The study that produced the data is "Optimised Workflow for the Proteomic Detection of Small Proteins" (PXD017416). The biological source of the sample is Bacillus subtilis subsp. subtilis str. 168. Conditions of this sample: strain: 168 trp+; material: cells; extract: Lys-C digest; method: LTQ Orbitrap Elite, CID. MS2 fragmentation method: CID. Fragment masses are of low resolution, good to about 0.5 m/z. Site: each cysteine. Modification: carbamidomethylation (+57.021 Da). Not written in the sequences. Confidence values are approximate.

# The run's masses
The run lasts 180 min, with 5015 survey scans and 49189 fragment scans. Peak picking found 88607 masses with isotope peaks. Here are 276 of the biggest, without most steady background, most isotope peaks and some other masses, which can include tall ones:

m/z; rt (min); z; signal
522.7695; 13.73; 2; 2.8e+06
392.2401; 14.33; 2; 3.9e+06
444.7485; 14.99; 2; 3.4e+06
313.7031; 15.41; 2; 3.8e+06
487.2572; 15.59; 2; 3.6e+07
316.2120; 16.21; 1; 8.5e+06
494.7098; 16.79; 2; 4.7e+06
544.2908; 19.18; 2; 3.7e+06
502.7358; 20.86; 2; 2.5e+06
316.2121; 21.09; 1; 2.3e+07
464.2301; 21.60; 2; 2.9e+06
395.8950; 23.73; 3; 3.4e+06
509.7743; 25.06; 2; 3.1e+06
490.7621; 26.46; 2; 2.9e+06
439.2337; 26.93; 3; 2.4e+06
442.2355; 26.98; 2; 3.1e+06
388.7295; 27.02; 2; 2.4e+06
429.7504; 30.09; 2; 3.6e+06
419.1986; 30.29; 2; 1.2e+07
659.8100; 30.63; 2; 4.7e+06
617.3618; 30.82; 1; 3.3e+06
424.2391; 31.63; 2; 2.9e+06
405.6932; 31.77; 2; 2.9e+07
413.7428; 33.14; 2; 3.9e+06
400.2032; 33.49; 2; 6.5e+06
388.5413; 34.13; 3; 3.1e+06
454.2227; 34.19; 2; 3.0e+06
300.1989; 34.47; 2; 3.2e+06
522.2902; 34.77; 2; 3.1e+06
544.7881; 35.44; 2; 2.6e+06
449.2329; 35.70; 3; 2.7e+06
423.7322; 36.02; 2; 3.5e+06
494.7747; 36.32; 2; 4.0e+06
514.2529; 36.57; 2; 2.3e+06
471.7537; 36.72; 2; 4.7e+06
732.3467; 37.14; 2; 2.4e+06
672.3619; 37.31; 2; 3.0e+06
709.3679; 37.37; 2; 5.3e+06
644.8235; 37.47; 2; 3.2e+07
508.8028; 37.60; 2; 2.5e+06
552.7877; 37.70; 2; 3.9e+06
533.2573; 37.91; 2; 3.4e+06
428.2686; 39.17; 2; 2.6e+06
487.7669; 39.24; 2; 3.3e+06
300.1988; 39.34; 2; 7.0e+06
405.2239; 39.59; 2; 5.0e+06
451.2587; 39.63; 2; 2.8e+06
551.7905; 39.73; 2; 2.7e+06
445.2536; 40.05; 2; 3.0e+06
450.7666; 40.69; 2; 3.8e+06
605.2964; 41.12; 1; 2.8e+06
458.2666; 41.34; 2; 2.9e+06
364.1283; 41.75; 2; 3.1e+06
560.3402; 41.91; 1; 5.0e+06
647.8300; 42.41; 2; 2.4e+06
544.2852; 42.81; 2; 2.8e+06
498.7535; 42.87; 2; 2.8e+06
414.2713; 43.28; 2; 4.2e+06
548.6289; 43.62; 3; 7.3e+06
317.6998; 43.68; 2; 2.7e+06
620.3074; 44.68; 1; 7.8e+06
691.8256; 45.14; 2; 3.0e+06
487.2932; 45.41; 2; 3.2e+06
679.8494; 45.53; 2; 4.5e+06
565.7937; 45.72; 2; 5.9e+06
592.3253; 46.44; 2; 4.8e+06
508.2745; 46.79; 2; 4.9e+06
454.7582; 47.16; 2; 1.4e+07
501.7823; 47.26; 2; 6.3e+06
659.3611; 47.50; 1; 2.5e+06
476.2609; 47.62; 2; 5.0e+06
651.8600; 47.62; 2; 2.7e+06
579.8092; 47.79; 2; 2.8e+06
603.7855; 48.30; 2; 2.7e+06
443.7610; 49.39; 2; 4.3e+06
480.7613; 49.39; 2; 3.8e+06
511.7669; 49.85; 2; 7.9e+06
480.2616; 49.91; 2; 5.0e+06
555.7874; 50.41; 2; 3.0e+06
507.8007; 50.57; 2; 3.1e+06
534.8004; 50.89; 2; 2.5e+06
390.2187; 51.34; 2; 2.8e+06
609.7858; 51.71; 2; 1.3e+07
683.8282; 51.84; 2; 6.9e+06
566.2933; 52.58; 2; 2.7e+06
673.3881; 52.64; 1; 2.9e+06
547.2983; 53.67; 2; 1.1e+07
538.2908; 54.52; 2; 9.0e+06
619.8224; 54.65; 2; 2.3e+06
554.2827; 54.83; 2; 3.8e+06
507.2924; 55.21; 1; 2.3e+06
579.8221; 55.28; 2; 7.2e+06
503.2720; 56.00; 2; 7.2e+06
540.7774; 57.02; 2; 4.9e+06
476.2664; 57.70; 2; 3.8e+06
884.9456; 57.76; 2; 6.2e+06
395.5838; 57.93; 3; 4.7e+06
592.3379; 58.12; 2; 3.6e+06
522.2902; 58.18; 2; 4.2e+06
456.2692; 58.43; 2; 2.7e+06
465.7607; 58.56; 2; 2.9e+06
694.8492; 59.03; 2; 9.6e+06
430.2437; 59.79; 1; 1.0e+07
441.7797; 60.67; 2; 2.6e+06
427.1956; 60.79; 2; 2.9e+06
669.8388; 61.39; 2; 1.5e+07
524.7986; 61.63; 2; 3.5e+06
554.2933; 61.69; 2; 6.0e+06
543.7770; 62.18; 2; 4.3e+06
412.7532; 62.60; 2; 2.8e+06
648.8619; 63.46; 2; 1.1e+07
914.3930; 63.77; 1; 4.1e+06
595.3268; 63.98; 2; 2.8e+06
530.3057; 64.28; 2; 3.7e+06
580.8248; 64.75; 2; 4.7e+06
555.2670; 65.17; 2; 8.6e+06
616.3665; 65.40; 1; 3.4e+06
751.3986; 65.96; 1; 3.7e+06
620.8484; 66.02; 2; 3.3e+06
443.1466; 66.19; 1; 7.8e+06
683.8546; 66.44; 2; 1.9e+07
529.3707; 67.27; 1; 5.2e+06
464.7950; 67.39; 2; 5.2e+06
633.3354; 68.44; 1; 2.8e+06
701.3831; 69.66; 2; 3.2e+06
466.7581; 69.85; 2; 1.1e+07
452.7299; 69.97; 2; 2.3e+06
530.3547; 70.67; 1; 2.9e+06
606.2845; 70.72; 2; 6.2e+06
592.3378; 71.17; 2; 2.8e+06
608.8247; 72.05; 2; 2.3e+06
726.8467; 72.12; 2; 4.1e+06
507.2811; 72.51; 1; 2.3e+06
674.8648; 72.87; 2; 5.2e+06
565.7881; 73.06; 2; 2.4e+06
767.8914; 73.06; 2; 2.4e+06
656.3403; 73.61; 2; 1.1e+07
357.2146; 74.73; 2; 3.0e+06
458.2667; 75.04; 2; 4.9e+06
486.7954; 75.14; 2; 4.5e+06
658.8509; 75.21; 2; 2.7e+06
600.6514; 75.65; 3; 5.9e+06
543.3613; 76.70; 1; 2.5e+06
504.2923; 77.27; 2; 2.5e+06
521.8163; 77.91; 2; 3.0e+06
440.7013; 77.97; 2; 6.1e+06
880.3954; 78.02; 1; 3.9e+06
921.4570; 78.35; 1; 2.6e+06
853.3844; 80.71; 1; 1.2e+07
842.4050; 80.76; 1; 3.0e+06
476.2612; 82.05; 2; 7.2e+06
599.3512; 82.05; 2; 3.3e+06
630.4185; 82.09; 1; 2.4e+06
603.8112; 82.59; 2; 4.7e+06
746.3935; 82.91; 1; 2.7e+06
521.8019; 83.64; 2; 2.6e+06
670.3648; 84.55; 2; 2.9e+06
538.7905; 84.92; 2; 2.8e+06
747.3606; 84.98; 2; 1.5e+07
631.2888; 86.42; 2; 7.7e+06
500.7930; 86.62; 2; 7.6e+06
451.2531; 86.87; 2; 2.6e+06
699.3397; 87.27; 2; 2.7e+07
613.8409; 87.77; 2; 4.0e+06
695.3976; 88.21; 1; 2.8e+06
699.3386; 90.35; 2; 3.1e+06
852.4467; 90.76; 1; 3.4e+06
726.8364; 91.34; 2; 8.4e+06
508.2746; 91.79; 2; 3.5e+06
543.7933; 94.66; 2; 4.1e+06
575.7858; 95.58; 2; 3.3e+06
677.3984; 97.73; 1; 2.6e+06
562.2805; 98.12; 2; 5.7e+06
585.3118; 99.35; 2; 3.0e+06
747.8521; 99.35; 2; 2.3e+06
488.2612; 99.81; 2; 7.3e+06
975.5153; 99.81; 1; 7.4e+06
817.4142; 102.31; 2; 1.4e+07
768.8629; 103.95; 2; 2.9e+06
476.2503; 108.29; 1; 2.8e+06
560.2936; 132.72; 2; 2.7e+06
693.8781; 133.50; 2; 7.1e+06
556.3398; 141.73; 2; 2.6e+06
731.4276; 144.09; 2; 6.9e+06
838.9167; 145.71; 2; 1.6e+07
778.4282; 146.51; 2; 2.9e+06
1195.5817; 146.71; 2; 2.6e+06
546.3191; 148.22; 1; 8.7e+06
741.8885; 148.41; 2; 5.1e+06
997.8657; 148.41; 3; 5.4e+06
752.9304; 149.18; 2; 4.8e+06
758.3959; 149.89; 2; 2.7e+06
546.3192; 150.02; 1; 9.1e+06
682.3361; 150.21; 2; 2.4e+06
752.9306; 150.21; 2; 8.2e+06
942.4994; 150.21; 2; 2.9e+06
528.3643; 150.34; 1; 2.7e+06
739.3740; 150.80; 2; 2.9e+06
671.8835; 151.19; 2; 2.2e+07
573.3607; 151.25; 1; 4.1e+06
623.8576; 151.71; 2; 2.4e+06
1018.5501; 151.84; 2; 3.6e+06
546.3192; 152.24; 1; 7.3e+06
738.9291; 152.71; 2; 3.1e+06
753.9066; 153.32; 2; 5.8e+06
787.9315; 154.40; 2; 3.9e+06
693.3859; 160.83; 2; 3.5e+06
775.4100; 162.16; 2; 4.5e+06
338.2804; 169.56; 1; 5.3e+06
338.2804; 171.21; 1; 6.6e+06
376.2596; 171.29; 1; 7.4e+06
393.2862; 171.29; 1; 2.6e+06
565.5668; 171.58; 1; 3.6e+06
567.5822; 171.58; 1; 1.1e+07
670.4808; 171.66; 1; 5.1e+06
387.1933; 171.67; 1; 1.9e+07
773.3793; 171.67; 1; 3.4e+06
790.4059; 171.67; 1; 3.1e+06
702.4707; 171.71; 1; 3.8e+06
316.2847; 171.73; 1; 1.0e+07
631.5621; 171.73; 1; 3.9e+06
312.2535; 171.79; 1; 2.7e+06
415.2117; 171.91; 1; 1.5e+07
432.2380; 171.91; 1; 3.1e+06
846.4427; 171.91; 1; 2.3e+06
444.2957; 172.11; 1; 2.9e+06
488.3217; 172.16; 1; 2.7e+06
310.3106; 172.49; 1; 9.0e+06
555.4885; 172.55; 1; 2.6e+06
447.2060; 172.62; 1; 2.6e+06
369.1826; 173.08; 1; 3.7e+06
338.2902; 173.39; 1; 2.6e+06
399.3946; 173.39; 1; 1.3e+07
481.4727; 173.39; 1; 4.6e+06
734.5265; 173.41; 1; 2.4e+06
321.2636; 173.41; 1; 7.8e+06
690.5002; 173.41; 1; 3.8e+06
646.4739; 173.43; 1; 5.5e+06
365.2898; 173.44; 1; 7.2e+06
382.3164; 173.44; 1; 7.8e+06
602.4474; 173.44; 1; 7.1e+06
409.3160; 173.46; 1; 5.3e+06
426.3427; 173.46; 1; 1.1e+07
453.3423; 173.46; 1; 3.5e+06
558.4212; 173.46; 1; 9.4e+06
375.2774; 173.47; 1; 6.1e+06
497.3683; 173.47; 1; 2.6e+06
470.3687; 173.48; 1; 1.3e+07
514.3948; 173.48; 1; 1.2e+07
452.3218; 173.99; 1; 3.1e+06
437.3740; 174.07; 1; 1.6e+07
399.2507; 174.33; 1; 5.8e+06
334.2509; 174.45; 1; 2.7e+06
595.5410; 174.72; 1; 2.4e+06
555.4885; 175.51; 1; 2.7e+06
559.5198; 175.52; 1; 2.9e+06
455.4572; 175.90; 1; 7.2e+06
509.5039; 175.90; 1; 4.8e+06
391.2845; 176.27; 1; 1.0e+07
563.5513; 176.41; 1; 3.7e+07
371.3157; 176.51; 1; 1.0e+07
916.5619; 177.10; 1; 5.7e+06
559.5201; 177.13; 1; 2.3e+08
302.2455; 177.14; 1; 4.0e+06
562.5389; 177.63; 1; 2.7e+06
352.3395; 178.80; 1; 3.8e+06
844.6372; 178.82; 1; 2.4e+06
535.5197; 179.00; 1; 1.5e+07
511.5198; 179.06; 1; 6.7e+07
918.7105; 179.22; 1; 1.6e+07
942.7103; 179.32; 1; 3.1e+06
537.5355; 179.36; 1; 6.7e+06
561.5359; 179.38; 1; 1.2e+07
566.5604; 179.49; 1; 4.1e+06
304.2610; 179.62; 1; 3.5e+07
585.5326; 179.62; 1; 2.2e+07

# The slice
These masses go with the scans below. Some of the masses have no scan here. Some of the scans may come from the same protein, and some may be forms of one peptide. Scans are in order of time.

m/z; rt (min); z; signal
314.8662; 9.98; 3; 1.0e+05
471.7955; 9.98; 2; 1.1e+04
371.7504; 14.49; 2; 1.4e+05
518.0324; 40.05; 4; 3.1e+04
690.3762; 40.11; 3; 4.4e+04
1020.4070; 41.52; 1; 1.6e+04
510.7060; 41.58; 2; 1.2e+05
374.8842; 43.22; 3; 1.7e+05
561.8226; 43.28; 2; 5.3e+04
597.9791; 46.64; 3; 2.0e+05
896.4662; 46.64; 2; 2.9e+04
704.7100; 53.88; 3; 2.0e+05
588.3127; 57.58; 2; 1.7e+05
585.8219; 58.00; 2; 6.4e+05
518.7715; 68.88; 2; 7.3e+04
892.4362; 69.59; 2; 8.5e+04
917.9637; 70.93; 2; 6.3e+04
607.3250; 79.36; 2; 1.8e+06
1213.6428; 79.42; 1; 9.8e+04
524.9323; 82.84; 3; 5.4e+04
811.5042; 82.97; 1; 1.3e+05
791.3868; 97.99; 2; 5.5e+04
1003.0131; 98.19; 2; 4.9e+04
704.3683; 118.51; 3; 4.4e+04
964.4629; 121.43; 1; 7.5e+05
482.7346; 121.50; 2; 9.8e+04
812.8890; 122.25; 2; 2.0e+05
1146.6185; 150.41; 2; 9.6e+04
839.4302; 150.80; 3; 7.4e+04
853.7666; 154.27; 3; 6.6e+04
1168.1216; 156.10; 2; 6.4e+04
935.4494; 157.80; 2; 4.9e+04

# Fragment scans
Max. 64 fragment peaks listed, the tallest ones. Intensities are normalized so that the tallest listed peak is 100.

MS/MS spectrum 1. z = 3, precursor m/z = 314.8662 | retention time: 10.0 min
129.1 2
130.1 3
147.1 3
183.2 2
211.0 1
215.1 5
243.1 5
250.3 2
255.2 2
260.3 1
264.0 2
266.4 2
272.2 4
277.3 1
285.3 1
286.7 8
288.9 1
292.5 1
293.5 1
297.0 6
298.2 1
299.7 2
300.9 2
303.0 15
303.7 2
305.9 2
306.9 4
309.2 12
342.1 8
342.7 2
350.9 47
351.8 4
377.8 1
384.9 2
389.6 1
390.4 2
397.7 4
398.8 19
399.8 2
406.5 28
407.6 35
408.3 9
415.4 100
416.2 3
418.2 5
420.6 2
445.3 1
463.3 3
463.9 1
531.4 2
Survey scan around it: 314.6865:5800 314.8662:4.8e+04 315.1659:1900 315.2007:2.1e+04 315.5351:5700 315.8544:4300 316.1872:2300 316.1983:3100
Peaks accounted for:
y1 +K 147.1
y2 +R 303.0
y5^2 +RQI 350.9
y6^2 +E 415.4
b2 +LE 243.1
b6^2 398.8
y1-NH3 130.1
a2 215.1
y6-H2O^2 or y6-NH3^2 406.5
p-H2O^3 309.2
Peptide: LERQIRK (prob. 95%)
Source protein: Ribosome hibernation promotion factor (yvyD, P28368)

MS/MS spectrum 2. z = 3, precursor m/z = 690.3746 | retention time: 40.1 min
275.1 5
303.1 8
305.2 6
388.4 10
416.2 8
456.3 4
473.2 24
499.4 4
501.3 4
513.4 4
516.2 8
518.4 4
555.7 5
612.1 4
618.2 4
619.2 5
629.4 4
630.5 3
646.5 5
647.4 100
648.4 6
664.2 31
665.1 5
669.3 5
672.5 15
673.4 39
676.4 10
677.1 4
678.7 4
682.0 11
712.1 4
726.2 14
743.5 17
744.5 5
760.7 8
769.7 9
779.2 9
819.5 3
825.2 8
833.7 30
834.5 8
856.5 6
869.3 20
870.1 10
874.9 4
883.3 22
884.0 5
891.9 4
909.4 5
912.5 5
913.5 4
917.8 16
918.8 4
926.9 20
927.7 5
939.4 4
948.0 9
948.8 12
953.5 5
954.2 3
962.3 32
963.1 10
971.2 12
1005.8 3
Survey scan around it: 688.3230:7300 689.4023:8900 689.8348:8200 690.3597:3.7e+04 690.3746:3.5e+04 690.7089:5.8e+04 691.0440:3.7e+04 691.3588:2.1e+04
Peaks accounted for:
y3 +SAK 305.2
y6 +SQV 619.2
y12^2 664.2
y14^2 +TE 779.2
b4 513.4
b6 +TE 743.5
b7 +L 856.5
b11^2 676.4
b13^2 +VS 769.7
b14^2 +Q 833.7
b15^2 +V 883.3
b16^2 +S 926.9
b17^2 +A 962.3
y17-H2O^2 948.0
b16-H2O^2 917.8
b12^2 or b6-NH3 726.2
b6 13C 744.5
Peptide: RLNETELPRNQVSQVSAK (prob. 99%)
Source protein: Carbamoyl phosphate synthase pyrimidine-specific small chain (pyrAA, P25993)

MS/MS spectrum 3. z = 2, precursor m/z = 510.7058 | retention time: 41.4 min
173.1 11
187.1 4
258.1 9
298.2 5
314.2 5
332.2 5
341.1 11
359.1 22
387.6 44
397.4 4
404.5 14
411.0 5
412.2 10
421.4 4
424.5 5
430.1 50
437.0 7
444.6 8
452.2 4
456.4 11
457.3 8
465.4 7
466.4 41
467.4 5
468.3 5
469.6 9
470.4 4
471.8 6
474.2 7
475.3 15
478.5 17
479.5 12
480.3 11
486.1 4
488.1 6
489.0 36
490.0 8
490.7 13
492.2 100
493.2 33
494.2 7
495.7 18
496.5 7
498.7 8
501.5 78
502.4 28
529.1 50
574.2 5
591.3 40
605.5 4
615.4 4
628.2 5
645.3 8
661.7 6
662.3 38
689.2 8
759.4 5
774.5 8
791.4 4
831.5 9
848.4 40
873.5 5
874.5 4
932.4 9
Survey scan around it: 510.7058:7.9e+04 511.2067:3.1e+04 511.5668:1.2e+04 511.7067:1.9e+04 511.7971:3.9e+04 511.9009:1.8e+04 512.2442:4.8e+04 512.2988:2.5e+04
Peaks accounted for:
y3 +QNA 332.2
y4 +C 492.2
y5 +V 591.3
y6 +A 662.3
y7 +E 791.4
y8 +G 848.4
b1 +[Carbamyl]-E 173.1
b3 +GE 359.1
b4 +A 430.1
b5 +V 529.1
b6 +C 689.2
y2-NH3 187.1
y3-H2O 314.2
y4-H2O 474.2
y4-NH3 475.3
y5-NH3 574.2
y6-NH3 645.3
b3-H2O 341.1
b4-H2O 412.2
p-H2O^2 501.5
y4 13C 493.2
Peptide: [Carbamyl]-EGEAVCQNA (prob. 90%)
Source protein: Carbamoyl phosphate synthase pyrimidine-specific small chain (pyrAA, P25993)

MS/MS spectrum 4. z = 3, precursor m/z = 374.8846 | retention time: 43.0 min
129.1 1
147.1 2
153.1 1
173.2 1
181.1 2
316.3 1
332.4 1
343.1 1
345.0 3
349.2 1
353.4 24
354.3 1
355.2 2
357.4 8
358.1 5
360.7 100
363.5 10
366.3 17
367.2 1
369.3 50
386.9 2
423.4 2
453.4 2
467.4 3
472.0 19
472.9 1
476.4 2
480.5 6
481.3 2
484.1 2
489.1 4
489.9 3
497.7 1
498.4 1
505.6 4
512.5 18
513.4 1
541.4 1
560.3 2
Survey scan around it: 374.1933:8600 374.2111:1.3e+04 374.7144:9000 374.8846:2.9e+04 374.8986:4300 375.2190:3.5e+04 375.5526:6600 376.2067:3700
Peaks accounted for: none made
Peptide: unidentified

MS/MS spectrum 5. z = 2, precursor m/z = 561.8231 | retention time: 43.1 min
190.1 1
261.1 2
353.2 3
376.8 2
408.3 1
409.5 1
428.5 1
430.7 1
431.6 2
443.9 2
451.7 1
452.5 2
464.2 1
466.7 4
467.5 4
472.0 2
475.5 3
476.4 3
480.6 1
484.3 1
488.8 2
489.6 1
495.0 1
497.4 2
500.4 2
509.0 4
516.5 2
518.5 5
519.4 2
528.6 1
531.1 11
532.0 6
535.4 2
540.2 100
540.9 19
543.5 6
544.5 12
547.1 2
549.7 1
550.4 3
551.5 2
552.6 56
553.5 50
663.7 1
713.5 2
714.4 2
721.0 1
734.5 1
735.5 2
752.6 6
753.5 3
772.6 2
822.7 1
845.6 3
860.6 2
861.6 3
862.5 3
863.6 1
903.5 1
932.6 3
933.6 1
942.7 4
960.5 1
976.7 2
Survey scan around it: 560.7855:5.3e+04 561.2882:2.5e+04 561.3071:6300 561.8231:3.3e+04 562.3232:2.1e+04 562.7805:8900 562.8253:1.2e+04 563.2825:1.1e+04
Peaks accounted for: none made
Peptide: not identified

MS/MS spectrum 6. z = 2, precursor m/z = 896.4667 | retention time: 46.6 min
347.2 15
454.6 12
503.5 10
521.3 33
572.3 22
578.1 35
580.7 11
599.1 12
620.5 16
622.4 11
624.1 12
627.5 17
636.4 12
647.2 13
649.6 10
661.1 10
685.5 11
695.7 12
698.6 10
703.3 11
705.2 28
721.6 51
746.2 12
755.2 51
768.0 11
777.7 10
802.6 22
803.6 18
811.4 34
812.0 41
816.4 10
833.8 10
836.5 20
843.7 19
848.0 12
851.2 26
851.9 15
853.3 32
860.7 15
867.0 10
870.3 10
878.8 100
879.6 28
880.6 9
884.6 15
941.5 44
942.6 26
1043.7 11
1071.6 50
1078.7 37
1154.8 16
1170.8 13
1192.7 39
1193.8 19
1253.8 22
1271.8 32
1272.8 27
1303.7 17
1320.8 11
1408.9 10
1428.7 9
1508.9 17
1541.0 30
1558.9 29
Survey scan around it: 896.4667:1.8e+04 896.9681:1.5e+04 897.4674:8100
Peaks accounted for:
y3 +ISK 347.2
y5 +SS 521.3
y6 +V 620.5
y7 +T 721.6
y8 +Y 884.6
y9 +G 941.5
y10 +H 1078.7
y11 +N 1192.7
y12 +Q 1320.8
y12^2 661.1
y14 +TS 1508.9
y14^2 755.2
y15^2 +L 811.4
b10 1071.6
b12 +TV 1271.8
b15 +SSI 1558.9
y5-H2O 503.5
y12-NH3 1303.7
b11-H2O 1154.8
b12-H2O 1253.8
b14-NH3 1428.7
b15-H2O 1541.0
a6 572.3
y9 13C 942.6
y11 13C 1193.8
b12 13C 1272.8
Peptide: VALTSQNHGYTVSSISK (prob. 99%)
Source protein: Carbamoyl phosphate synthase pyrimidine-specific small chain (pyrAA, P25993)

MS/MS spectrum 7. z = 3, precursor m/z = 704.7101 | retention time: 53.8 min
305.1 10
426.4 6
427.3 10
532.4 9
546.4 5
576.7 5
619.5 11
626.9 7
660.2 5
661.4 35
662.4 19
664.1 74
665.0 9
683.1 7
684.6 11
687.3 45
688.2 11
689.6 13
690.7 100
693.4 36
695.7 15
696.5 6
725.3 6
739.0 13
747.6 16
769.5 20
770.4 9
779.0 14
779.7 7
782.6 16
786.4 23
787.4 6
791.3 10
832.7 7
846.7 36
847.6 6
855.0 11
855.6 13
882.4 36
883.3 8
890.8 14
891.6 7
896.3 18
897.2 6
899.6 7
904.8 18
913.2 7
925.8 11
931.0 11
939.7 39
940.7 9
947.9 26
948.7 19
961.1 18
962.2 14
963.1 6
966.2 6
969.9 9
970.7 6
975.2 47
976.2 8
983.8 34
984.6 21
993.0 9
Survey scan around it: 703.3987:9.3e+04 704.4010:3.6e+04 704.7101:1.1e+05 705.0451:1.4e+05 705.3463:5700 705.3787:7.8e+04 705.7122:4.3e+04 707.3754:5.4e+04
Against scan 2, this peptide measures about 43.01 Da heavier. The peaks in common include that scan's y3, y6, y12^2 and y14^2. Shifted by that mass, divided by the ion's charge: scan 2's b6 to 786.4, b7 to 899.6, b13^2 to 791.3, b14^2 to 855.0, b15^2 to 904.8.
Peaks accounted for:
y3 +SAK 305.1
y5 +QV 532.4
y6 +S 619.5
y8 +QV 846.7
y12^2 664.1
y14^2 +TE 779.0
b3 +[Carbamyl]-RLN 427.3
b6 +ETE 786.4
b7 +L 899.6
b9^2 +PR 576.7
b12^2 +NQV 747.6
b13^2 +S 791.3
b14^2 +Q 855.0
b15^2 +V 904.8
b17^2 +SA 983.8
b7-NH3 882.4
b6 13C 787.4
y8 13C 847.6
b7-NH3 13C 883.3
Peptide: [Carbamyl]-RLNETELPRNQVSQVSAK (prob. 75%)
Source protein: Carbamoyl phosphate synthase pyrimidine-specific small chain (pyrAA, P25993), if the peptide is right

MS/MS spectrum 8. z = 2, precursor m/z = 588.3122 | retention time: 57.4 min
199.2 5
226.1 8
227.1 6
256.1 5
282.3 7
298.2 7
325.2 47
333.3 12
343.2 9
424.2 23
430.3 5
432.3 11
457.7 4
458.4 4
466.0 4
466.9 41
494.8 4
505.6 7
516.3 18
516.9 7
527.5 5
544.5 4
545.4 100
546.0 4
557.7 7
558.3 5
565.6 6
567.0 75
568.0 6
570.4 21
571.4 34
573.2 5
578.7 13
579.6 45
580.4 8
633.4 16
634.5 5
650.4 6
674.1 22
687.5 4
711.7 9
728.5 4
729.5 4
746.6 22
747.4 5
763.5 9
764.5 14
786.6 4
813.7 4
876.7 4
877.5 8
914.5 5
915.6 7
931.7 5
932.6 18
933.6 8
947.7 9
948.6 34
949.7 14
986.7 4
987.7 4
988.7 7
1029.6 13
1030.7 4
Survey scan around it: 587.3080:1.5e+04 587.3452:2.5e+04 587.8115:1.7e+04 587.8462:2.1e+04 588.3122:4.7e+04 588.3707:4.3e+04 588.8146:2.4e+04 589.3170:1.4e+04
Peaks accounted for:
y5 633.4
y6 +I 746.6
y7 +W 932.6
y7^2 466.9
y8^2 +V 516.3
b3 +[Carbamyl]-TVW 430.3
b6 +INR 813.7
b8 +TD 1029.6
y6-H2O 728.5
y7-NH3 915.6
b2-H2O 226.1
p-H2O^2 579.6
y5 13C 634.5
y6 13C 747.4
y7 13C 933.6
b8 13C 1030.7
Peptide: [Carbamyl]-TVWINRTDK (prob. 85%)
Source protein: Phosphoserine phosphatase (serB, P94512)

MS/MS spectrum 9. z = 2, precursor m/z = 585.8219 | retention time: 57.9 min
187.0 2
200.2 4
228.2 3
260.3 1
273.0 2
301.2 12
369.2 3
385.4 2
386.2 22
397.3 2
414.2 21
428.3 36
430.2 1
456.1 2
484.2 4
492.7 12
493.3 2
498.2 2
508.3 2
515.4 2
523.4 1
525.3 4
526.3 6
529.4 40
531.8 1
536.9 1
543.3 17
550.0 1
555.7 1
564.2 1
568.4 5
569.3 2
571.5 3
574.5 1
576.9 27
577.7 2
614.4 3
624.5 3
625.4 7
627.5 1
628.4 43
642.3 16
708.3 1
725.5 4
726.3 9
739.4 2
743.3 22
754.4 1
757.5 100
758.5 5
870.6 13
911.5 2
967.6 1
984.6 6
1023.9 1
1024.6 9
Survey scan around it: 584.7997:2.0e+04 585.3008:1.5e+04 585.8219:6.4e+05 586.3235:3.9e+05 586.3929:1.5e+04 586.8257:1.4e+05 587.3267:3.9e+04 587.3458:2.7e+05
Peaks accounted for:
y4 428.3
y5 +T 529.4
y6 +V 628.4
y7 +E 757.5
y8 +I 870.6
y9 +N 984.6
y9^2 492.7
b3 +GEN 301.2
b4 +I 414.2
b5 +E 543.3
b6 +V 642.3
b7 +T 743.3
b9 +PA 911.5
b10 +L 1024.6
b4-NH3 397.3
b5-H2O 525.3
b5-NH3 526.3
b6-NH3 625.4
b7-H2O 725.5
b7-NH3 726.3
a4 386.2
a5 515.4
a6 614.4
p-H2O^2 576.9
y7 13C 758.5
Peptide: GENIEVTPALK (prob. 99%)
Source protein: Ribosome hibernation promotion factor (yvyD, P28368)

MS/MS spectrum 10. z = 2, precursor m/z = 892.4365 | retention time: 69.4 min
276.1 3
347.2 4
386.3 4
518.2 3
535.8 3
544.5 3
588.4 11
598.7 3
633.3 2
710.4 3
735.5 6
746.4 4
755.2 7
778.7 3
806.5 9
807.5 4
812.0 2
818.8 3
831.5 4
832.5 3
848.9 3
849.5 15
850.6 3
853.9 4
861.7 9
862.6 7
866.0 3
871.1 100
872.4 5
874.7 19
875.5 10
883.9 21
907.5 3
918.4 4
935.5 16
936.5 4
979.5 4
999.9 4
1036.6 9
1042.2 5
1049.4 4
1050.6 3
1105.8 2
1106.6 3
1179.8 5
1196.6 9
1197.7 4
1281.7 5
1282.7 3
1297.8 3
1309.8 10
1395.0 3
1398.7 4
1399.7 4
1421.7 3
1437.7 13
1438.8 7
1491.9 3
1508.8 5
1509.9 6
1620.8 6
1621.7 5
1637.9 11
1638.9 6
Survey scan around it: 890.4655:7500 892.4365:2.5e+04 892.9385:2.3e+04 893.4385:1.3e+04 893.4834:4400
Peaks accounted for:
y2 +EK 276.1
y3 +A 347.2
y7 849.5
y11 1297.8
y12 +T 1398.7
b3 +[Carbamyl]-SVR 386.3
b6 +TTF 735.5
b7 +A 806.5
b8 +E 935.5
b9 +T 1036.6
b11 +CL 1309.8
b12 +Q 1437.7
b13 +A 1508.8
b14 +E 1637.9
y7-H2O 831.5
b8-NH3 918.4
b13-NH3 1491.9
b14-NH3 1620.8
a8 907.5
a11 1281.7
b5 or y5 588.4
y10 or b10 1196.6
b7 13C 807.5
y7 13C 850.6
b8 13C 936.5
y12 13C 1399.7
b12 13C 1438.8
b14-NH3 13C 1621.7
b14 13C 1638.9
Peptide: [Carbamyl]-SVRTTFAETCLQAEK (prob. 80%)
Source protein: Phosphoserine phosphatase (serB, P94512), if the peptide is right

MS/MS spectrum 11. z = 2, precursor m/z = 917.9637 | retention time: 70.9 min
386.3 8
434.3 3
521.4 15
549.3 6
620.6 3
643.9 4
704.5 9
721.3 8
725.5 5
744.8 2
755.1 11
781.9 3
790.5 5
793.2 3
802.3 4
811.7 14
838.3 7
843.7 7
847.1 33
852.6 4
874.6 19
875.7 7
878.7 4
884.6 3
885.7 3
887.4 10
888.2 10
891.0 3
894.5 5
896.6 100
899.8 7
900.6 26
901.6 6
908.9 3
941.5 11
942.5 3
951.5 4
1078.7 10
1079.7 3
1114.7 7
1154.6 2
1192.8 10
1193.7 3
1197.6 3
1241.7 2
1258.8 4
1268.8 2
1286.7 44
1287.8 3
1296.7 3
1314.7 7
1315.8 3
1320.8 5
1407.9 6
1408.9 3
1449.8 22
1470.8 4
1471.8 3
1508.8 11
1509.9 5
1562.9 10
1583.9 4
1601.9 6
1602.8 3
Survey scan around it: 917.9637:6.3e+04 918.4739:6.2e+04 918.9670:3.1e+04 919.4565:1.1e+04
Relative to scan 6, the neutral mass is about 42.99 Da heavier. Recurring here: scan 6's y8, y9, y10, y11, y12, y14, y14^2 and y15^2. Moved by the same mass: scan 6's b10 to 1114.7, b12 to 1314.7, b15 to 1601.9.
Peaks accounted for:
y4 434.3
y5 +S 521.4
y8 +YTV 884.6
y9 +G 941.5
y10 +H 1078.7
y11 +N 1192.8
y12 +Q 1320.8
y13 +S 1407.9
y14 +T 1508.8
y14^2 755.1
y15^2 +L 811.7
y16^2 +A 847.1
b8 894.5
b9 +G 951.5
b10 +Y 1114.7
b12 +TV 1314.7
b15 +SSI 1601.9
b11-H2O 1197.6
b12-H2O 1296.7
b14-H2O 1470.8
b15-H2O 1583.9
a12 1286.7
y13^2 or y7-NH3 704.5
y9 13C 942.5
y10 13C 1079.7
y11 13C 1193.7
b12 13C 1315.8
y13 13C 1408.9
y14 13C 1509.9
b15 13C 1602.8
Peptide: [Carbamyl]-VALTSQNHGYTVSSISK (prob. 85%)
Source protein: Carbamoyl phosphate synthase pyrimidine-specific small chain (pyrAA, P25993)

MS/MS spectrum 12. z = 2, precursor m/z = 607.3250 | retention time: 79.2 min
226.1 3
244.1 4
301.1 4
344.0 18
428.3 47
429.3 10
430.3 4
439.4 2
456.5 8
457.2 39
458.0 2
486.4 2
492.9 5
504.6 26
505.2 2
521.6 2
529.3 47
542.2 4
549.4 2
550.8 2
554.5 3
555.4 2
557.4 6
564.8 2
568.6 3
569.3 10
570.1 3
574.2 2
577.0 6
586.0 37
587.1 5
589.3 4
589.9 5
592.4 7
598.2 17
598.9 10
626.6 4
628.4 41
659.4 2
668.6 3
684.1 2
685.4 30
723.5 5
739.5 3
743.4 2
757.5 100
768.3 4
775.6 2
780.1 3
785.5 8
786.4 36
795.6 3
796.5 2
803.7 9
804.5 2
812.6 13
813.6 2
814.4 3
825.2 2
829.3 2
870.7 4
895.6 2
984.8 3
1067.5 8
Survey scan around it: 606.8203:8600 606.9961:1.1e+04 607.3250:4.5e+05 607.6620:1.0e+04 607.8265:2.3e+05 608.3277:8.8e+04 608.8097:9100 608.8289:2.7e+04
Relative to scan 9, this peptide measures about 43.01 Da heavier. Shared peaks include that scan's y4, y5, y6, y7 and y9^2. Moved by the same mass: scan 9's b3 to 344.0, b4 to 457.2, b6 to 685.4, b7 to 786.4, b10 to 1067.5.
Peaks accounted for:
y4 428.3
y5 +T 529.3
y6 +V 628.4
y7 +E 757.5
y9^2 +NI 492.9
y10^2 +E 557.4
b3 +[Carbamyl]-GEN 344.0
b4 +I 457.2
b6 +EV 685.4
b7 +T 786.4
b10 +PAL 1067.5
y7-H2O 739.5
b5-NH3 569.3
b7-H2O 768.3
p-H2O^2 598.2
y4 13C 429.3
b4 13C 458.0
b5-NH3 13C 570.1
Peptide: [Carbamyl]-GENIEVTPALK (prob. 90%)
Source protein: Ribosome hibernation promotion factor (yvyD, P28368)

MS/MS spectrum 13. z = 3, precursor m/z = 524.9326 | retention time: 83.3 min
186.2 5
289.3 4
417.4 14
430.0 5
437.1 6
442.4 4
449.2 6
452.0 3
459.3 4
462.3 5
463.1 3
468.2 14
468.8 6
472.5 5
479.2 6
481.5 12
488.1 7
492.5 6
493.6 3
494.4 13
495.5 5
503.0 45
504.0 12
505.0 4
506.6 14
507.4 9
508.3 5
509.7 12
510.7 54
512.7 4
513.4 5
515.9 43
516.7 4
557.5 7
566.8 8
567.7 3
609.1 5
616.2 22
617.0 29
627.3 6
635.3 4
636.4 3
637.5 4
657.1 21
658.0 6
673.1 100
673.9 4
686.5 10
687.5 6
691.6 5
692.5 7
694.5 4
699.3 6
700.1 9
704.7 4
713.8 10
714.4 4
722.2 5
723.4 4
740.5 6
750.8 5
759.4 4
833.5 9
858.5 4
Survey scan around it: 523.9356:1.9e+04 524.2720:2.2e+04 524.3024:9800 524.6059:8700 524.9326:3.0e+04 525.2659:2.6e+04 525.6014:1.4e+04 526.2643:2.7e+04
Peaks accounted for:
y4 557.5
y5 +E 686.5
y6 +F 833.5
y6^2 417.4
y11^2 673.1
b6 627.3
b7 +I 740.5
b12^2 713.8
Peptide: [Carbamyl]-GKPDVSIFEHCLK (prob. 65%); or GK[Carbamyl]PDVSIFEHCLK (prob. 15%)
These differ only in where the modification sits.
Source protein: Phosphoserine phosphatase (serB, P94512)

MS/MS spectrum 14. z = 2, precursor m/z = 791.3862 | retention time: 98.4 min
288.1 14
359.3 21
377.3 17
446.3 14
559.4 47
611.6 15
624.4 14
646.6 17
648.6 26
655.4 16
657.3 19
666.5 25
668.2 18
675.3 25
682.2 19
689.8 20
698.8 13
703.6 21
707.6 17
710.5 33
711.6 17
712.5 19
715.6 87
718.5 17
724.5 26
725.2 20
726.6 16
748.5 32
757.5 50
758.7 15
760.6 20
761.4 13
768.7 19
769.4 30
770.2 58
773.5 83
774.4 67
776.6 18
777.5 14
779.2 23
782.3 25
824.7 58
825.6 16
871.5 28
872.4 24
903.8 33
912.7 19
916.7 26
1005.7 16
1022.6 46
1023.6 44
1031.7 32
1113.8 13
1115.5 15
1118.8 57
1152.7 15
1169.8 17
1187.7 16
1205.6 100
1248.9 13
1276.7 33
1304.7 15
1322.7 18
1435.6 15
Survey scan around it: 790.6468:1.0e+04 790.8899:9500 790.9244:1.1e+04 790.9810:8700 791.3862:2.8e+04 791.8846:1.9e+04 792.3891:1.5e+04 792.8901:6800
Peaks accounted for:
y5 559.4
y8 +EDI 916.7
y9 +D 1031.7
y10 +S 1118.8
y11 +S 1205.6
y12 +A 1276.7
y13^2 +F 712.5
b4 377.3
b7 +SSD 666.5
b11 1152.7
b13 +AV 1322.7
b14 +L 1435.6
y11-H2O 1187.7
b5-H2O 446.3
b13-H2O 1304.7
y3 or b4-H2O 359.3
Peptide: GTFASSDEDIEAVLK (prob. 99%)
Source protein: Carbamoyl phosphate synthase pyrimidine-specific small chain (pyrAA, P25993)

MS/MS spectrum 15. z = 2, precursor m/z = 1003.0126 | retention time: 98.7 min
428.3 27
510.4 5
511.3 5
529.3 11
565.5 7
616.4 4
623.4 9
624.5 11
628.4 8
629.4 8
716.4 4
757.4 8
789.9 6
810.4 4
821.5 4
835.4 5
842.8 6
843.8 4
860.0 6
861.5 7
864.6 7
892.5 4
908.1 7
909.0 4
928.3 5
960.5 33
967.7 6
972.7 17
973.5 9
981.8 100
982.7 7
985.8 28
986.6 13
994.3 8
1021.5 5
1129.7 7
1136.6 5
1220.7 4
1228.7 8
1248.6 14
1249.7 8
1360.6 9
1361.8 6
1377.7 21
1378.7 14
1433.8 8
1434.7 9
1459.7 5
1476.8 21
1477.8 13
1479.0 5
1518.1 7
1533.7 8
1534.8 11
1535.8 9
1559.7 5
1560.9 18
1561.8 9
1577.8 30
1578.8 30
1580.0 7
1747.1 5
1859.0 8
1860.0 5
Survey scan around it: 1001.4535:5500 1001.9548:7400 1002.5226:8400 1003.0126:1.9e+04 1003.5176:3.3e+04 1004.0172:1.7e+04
Against scan 12, this peptide measures about 791.38 Da heavier. Recurring here: scan 12's y4, y5, y6 and y7. Moved by the same mass: that scan's b4 to 1248.6 (b10 here), b6 to 1476.8 (b12 here), b7 to 1577.8 (b13 here), b10 to 1859.0 (b16 here).
Peaks accounted for:
y4 428.3
y5 +T 529.3
y6 +V 628.4
y7 +E 757.4
b6 835.4
b7 +G 892.5
b8 +E 1021.5
b10 +NI 1248.6
b11 +E 1377.7
b12 +V 1476.8
b13 +T 1577.8
b16 +PAL 1859.0
y9-NH3 967.7
b11-NH3 1360.6
b12-NH3 1459.7
b13-H2O 1559.7
b13-NH3 1560.9
a10 1220.7
p-H2O^2 994.3
b10 13C 1249.7
b11 13C 1378.7
b12 13C 1477.8
b13-NH3 13C 1561.8
b13 13C 1578.8
b16 13C 1860.0
Peptide: [Carbamyl]-MNYNIRGENIEVTPALK (prob. 70%)
Source protein: Ribosome hibernation promotion factor (yvyD, P28368), if the peptide is right

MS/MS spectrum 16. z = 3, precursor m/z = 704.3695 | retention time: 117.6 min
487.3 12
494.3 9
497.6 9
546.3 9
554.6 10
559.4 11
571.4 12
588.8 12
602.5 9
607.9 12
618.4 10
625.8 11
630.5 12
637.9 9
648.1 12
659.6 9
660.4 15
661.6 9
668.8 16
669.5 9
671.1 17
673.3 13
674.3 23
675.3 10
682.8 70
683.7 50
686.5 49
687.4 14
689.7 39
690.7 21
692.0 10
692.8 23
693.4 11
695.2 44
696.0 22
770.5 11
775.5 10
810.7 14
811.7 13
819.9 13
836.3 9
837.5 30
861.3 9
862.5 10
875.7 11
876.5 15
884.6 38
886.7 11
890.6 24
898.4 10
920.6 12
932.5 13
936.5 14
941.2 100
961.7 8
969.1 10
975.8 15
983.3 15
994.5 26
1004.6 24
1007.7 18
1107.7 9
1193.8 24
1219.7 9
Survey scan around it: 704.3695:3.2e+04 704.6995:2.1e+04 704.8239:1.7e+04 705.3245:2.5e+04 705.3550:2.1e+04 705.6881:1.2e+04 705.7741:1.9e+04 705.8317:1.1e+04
Peaks accounted for:
y6 660.4
y7 +D 775.5
y8 +D 890.6
y9 +N 1004.6
y14^2 770.5
y16^2 +EV 884.6
y17^2 +L 941.2
b6 673.3
b10 1107.7
b10^2 554.6
b16^2 898.4
b18^2 +GL 983.3
y5 or y10^2 559.4
Peptide: TELEVTHIAINDDTIEGLK (prob. 99%)
Source protein: Carbamoyl phosphate synthase pyrimidine-specific small chain (pyrAA, P25993)

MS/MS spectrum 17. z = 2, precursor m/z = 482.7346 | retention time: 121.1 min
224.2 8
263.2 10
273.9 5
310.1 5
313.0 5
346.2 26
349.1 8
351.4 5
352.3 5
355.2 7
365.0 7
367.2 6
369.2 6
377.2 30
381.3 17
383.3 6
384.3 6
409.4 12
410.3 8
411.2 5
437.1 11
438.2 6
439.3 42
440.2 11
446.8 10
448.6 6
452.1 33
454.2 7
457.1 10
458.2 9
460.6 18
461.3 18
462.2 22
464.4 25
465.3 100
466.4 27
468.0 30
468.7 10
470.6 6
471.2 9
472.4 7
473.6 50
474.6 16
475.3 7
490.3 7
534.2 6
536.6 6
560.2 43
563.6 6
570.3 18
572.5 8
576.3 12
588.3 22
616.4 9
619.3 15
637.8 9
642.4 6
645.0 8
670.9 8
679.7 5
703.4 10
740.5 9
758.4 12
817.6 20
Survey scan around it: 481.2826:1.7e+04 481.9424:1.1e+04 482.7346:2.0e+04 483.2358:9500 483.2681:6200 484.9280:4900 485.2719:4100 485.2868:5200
Peaks accounted for:
y3 +PTE 346.2
y4 +E 475.3
y5 +I 588.3
y7 +GL 758.4
b3 +[Carbamyl]-YGL 377.2
b4 +I 490.3
b5 +E 619.3
b7 +PT 817.6
y5-H2O 570.3
y7-H2O 740.5
p-H2O^2 473.6
Peptide: [Carbamyl]-YGLIEPTE (prob. 85%)
Source protein: Ribosome hibernation promotion factor (yvyD, P28368)

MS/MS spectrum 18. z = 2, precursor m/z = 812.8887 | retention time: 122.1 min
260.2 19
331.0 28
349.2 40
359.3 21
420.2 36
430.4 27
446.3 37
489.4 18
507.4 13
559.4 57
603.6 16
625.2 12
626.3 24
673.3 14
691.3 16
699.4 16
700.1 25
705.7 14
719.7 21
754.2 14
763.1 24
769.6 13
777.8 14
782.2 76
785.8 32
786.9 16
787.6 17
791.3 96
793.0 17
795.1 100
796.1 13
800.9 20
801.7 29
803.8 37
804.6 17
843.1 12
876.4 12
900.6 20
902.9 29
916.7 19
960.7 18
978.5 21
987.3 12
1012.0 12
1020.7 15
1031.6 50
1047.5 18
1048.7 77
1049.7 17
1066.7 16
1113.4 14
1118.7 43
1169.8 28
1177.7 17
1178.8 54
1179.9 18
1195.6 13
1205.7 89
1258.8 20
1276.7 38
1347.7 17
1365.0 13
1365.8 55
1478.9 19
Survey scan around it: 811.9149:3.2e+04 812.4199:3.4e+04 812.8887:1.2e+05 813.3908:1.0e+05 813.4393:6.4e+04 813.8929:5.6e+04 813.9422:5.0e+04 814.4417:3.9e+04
Compared with scan 14, this peptide measures about 43.00 Da heavier. Recurring here: that scan's y5, y8, y9, y10, y11 and y12. Moved by the same mass: that scan's b4 to 420.2, b11 to 1195.6, b13 to 1365.8, b14 to 1478.9.
Peaks accounted for:
y2 +LK 260.2
y3 +V 359.3
y4 +A 430.4
y5 +E 559.4
y7 +DI 787.6
y8 +E 916.7
y9 +D 1031.6
y10 +S 1118.7
y11 +S 1205.7
y11^2 603.6
y12 +A 1276.7
y14^2 +TF 763.1
b3 +[Carbamyl]-GTF 349.2
b4 +A 420.2
b5 +S 507.4
b10 1066.7
b11 +E 1195.6
b13 +AV 1365.8
b14 +L 1478.9
b7-H2O 691.3
b13-H2O 1347.7
p-H2O^2 803.8
Peptide: [Carbamyl]-GTFASSDEDIEAVLK (prob. 85%)
Source protein: Carbamoyl phosphate synthase pyrimidine-specific small chain (pyrAA, P25993)

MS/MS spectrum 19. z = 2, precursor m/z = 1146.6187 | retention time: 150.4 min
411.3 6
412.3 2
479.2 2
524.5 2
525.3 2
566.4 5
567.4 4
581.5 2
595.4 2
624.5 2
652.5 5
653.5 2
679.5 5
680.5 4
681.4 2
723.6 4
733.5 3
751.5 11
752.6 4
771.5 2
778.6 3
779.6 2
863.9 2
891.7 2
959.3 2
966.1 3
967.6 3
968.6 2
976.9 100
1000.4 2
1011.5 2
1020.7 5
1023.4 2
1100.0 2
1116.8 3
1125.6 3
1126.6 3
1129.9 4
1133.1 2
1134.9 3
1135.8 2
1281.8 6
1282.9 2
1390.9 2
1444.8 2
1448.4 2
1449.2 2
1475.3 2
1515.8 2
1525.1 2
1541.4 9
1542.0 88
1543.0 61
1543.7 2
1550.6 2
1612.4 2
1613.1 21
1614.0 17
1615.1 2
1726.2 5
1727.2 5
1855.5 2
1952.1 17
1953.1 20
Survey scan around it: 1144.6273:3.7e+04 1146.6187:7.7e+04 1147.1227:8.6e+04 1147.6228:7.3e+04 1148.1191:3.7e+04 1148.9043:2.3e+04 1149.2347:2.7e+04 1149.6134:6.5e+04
Peaks accounted for:
y5 479.2
y6 +S 566.4
y7 +I 679.5
y8 +V 778.6
y9 +I 891.7
y10 +E 1020.7
y12 +FN 1281.8
y14 +PY 1542.0
y14^2 771.5
y15 +A 1613.1
y16 +L 1726.2
y18 +PE 1952.1
y18^2 976.9
b6 567.4
b7 +L 680.5
b8 +A 751.5
y11-H2O 1116.8
y18-H2O^2 967.6
b8-H2O 733.5
a7 652.5
a8 723.6
b7 13C 681.4
b8 13C 752.6
y8 13C 779.6
y12 13C 1282.9
y14 13C 1543.0
y18 13C 1953.1
Peptide: LAGVPELAPYFNEIVISGAFGK (prob. 99%)
Source protein: Phosphoserine phosphatase (serB, P94512)

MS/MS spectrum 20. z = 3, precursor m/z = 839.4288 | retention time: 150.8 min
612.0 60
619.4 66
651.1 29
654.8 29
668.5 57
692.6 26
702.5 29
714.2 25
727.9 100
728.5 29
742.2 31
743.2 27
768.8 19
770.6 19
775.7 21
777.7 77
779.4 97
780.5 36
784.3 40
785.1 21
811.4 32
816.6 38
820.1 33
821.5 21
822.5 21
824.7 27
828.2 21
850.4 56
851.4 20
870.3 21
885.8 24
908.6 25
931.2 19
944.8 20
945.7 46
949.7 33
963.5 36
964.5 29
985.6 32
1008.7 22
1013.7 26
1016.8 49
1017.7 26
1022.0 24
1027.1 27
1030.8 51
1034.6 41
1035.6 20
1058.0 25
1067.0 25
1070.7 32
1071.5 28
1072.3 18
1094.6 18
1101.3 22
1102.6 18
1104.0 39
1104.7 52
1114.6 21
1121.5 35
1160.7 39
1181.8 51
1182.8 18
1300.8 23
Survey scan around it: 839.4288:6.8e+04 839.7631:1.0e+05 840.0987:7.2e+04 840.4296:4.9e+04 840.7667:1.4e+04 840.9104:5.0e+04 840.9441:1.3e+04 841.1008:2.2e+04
Peaks accounted for:
y6 619.4
y7 +C 779.4
y8 +A 850.4
y9 +L 963.5
y10 +A 1034.6
y11 +F 1181.8
y17^2 945.7
y19^2 +GI 1030.8
y20^2 +F 1104.0
y21^2 +L 1160.7
b10 1094.6
b11^2 +Q 612.0
b12^2 +L 668.5
b13^2 +F 742.2
b14^2 +A 777.7
b17^2 +LAC 949.7
b19^2 +GA 1013.7
b20^2 +N 1070.7
b21^2 +T 1121.5
y8 13C 851.4
y10 13C 1035.6
y11 13C 1182.8
Peptide: VPLFGICLGHQLFALACGANTEK (prob. 99%)
Source protein: Carbamoyl phosphate synthase pyrimidine-specific small chain (pyrAA, P25993)

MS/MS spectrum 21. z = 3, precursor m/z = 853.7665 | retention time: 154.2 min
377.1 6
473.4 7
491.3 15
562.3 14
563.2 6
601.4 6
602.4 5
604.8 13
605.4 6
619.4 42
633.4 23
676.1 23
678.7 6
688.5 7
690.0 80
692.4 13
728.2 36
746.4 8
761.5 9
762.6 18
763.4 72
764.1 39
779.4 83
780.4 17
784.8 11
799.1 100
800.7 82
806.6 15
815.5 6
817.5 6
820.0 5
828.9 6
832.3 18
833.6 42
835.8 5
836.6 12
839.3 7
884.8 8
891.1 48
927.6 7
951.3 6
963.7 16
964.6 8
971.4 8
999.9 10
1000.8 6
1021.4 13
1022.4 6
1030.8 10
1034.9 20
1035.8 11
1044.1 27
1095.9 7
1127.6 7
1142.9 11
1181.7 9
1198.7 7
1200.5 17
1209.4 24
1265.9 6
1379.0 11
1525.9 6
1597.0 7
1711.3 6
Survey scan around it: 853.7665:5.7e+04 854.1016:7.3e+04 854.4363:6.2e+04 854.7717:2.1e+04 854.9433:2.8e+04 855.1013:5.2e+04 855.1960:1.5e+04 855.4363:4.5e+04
Compared with scan 20, this peptide measures about 43.01 Da heavier. Shared peaks include that scan's y6, y7, y11 and y19^2. Moved by the same mass, divided by the ion's charge: scan 20's b11^2 to 633.4, b12^2 to 690.0, b13^2 to 763.4, b14^2 to 799.1, b19^2 to 1034.9.
Peaks accounted for:
y3 +TEK 377.1
y4 +N 491.3
y5 +A 562.3
y6 +G 619.4
y7 +C 779.4
y11 1181.7
y19^2 1030.8
y22^2 +PLF 1209.4
y22^3 806.6
b11 1265.9
b11^2 633.4
b12^2 +L 690.0
b13 +F 1525.9
b13^2 763.4
b14 +A 1597.0
b14^2 799.1
b16^2 +LA 891.1
b18^2 +CG 999.9
b19^2 +A 1034.9
b21^2 +NT 1142.9
y6-H2O 601.4
y8-H2O 832.3
y5 13C 563.2
Peptide: [Carbamyl]-VPLFGICLGHQLFALACGANTEK (prob. 80%)
Source protein: Carbamoyl phosphate synthase pyrimidine-specific small chain (pyrAA, P25993), if the peptide is right

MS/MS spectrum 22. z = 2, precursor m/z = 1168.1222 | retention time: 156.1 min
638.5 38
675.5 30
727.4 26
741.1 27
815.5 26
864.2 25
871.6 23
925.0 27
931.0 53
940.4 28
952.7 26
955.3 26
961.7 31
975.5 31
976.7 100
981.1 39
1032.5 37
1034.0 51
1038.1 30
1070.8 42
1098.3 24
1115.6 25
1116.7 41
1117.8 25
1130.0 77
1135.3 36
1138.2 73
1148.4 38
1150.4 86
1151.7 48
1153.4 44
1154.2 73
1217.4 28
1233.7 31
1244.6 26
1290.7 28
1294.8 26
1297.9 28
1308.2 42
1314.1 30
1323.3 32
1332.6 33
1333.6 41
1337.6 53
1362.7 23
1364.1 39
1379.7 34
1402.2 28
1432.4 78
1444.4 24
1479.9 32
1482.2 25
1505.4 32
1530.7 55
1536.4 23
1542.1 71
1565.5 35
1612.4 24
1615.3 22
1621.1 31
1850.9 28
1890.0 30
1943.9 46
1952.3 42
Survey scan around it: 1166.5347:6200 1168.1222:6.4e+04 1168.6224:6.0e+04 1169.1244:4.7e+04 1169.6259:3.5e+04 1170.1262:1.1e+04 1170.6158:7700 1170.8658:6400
Peaks accounted for: none made
Peptide: no peptide assigned

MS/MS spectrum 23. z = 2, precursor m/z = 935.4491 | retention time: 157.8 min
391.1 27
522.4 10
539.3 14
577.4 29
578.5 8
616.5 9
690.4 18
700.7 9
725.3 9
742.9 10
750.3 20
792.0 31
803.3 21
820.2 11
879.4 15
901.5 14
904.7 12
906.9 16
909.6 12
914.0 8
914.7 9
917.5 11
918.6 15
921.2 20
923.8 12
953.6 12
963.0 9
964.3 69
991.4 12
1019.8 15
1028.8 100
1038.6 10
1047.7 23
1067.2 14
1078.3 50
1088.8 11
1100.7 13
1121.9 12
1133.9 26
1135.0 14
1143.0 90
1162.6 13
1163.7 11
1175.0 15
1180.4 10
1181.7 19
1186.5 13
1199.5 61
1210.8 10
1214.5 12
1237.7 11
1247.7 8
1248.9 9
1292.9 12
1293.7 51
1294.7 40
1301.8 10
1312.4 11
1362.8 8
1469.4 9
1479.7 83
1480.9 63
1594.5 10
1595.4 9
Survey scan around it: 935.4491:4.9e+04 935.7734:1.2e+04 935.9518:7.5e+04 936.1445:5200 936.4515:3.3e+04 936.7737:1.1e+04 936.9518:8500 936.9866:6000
Peaks accounted for:
y3 +DEK 391.1
y4 +W 577.4
y5 +L 690.4
y6 +L 803.3
y7 +T 904.7
y8 +D 1019.8
y10 +LD 1247.7
y11 +D 1362.8
b10 1180.4
b11 +L 1293.7
b12 +W 1479.7
b10-H2O 1162.6
y4 13C 578.5
b10-H2O 13C 1163.7
b11 13C 1294.7
b12 13C 1480.9
Peptide: [Carbamyl]-AVFFDLDDTLLWDEK (prob. 85%)
Source protein: Phosphoserine phosphatase (serB, P94512)

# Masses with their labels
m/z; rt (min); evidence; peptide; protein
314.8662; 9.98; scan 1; LERQIRK; yvyD
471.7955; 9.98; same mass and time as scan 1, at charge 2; LERQIRK; yvyD
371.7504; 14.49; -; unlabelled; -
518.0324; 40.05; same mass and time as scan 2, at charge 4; RLNETELPRNQVSQVSAK; pyrAA
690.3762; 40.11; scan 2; RLNETELPRNQVSQVSAK; pyrAA
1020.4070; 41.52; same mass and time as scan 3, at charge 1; [Carbamyl]-EGEAVCQNA; pyrAA
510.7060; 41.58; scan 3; [Carbamyl]-EGEAVCQNA; pyrAA
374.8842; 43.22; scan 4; unlabelled; -
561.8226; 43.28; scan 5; unlabelled; -
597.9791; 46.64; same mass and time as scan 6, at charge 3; VALTSQNHGYTVSSISK; pyrAA
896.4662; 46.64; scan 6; VALTSQNHGYTVSSISK; pyrAA
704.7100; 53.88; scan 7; [Carbamyl]-RLNETELPRNQVSQVSAK (uncertain); pyrAA, if the peptide is right
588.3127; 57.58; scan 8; [Carbamyl]-TVWINRTDK; serB
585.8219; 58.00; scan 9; GENIEVTPALK; yvyD
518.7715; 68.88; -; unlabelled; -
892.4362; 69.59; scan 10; [Carbamyl]-SVRTTFAETCLQAEK (uncertain); serB, if the peptide is right
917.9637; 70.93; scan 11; [Carbamyl]-VALTSQNHGYTVSSISK; pyrAA
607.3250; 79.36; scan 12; [Carbamyl]-GENIEVTPALK; yvyD
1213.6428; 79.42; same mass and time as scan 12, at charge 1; [Carbamyl]-GENIEVTPALK; yvyD
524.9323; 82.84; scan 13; [Carbamyl]-GKPDVSIFEHCLK (site uncertain); serB
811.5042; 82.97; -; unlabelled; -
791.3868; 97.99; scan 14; GTFASSDEDIEAVLK; pyrAA
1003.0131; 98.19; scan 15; [Carbamyl]-MNYNIRGENIEVTPALK (uncertain); yvyD, if the peptide is right
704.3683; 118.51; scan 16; TELEVTHIAINDDTIEGLK; pyrAA
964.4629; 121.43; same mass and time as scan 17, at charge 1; [Carbamyl]-YGLIEPTE; yvyD
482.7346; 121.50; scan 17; [Carbamyl]-YGLIEPTE; yvyD
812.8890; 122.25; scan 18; [Carbamyl]-GTFASSDEDIEAVLK; pyrAA
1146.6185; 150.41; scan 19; LAGVPELAPYFNEIVISGAFGK; serB
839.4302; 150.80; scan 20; VPLFGICLGHQLFALACGANTEK; pyrAA
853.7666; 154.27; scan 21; [Carbamyl]-VPLFGICLGHQLFALACGANTEK (uncertain); pyrAA, if the peptide is right
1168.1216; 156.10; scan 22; unlabelled; -
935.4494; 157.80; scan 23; [Carbamyl]-AVFFDLDDTLLWDEK; serB

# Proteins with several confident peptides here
- Scans 1, 9, 12 and 17: 3 peptides of Ribosome hibernation promotion factor (yvyD, P28368). These scans cover residues 7-17, 84-90 and 182-189 of its 189 residues. Scan 15 may belong here too.
- Scans 2, 3, 6, 11, 14, 16, 18 and 20: 6 peptides of Carbamoyl phosphate synthase pyrimidine-specific small chain (pyrAA, P25993). These scans cover residues 128-160, 240-262, 282-317 and 356-364 of its 364 residues. Scans 7 and 21 may belong here too.
- Scans 8, 13, 19 and 23: 4 peptides of Phosphoserine phosphatase (serB, P94512). These scans cover residues 3-17, 164-198 and 228-236 of its 260 residues. Scan 10 may belong here too.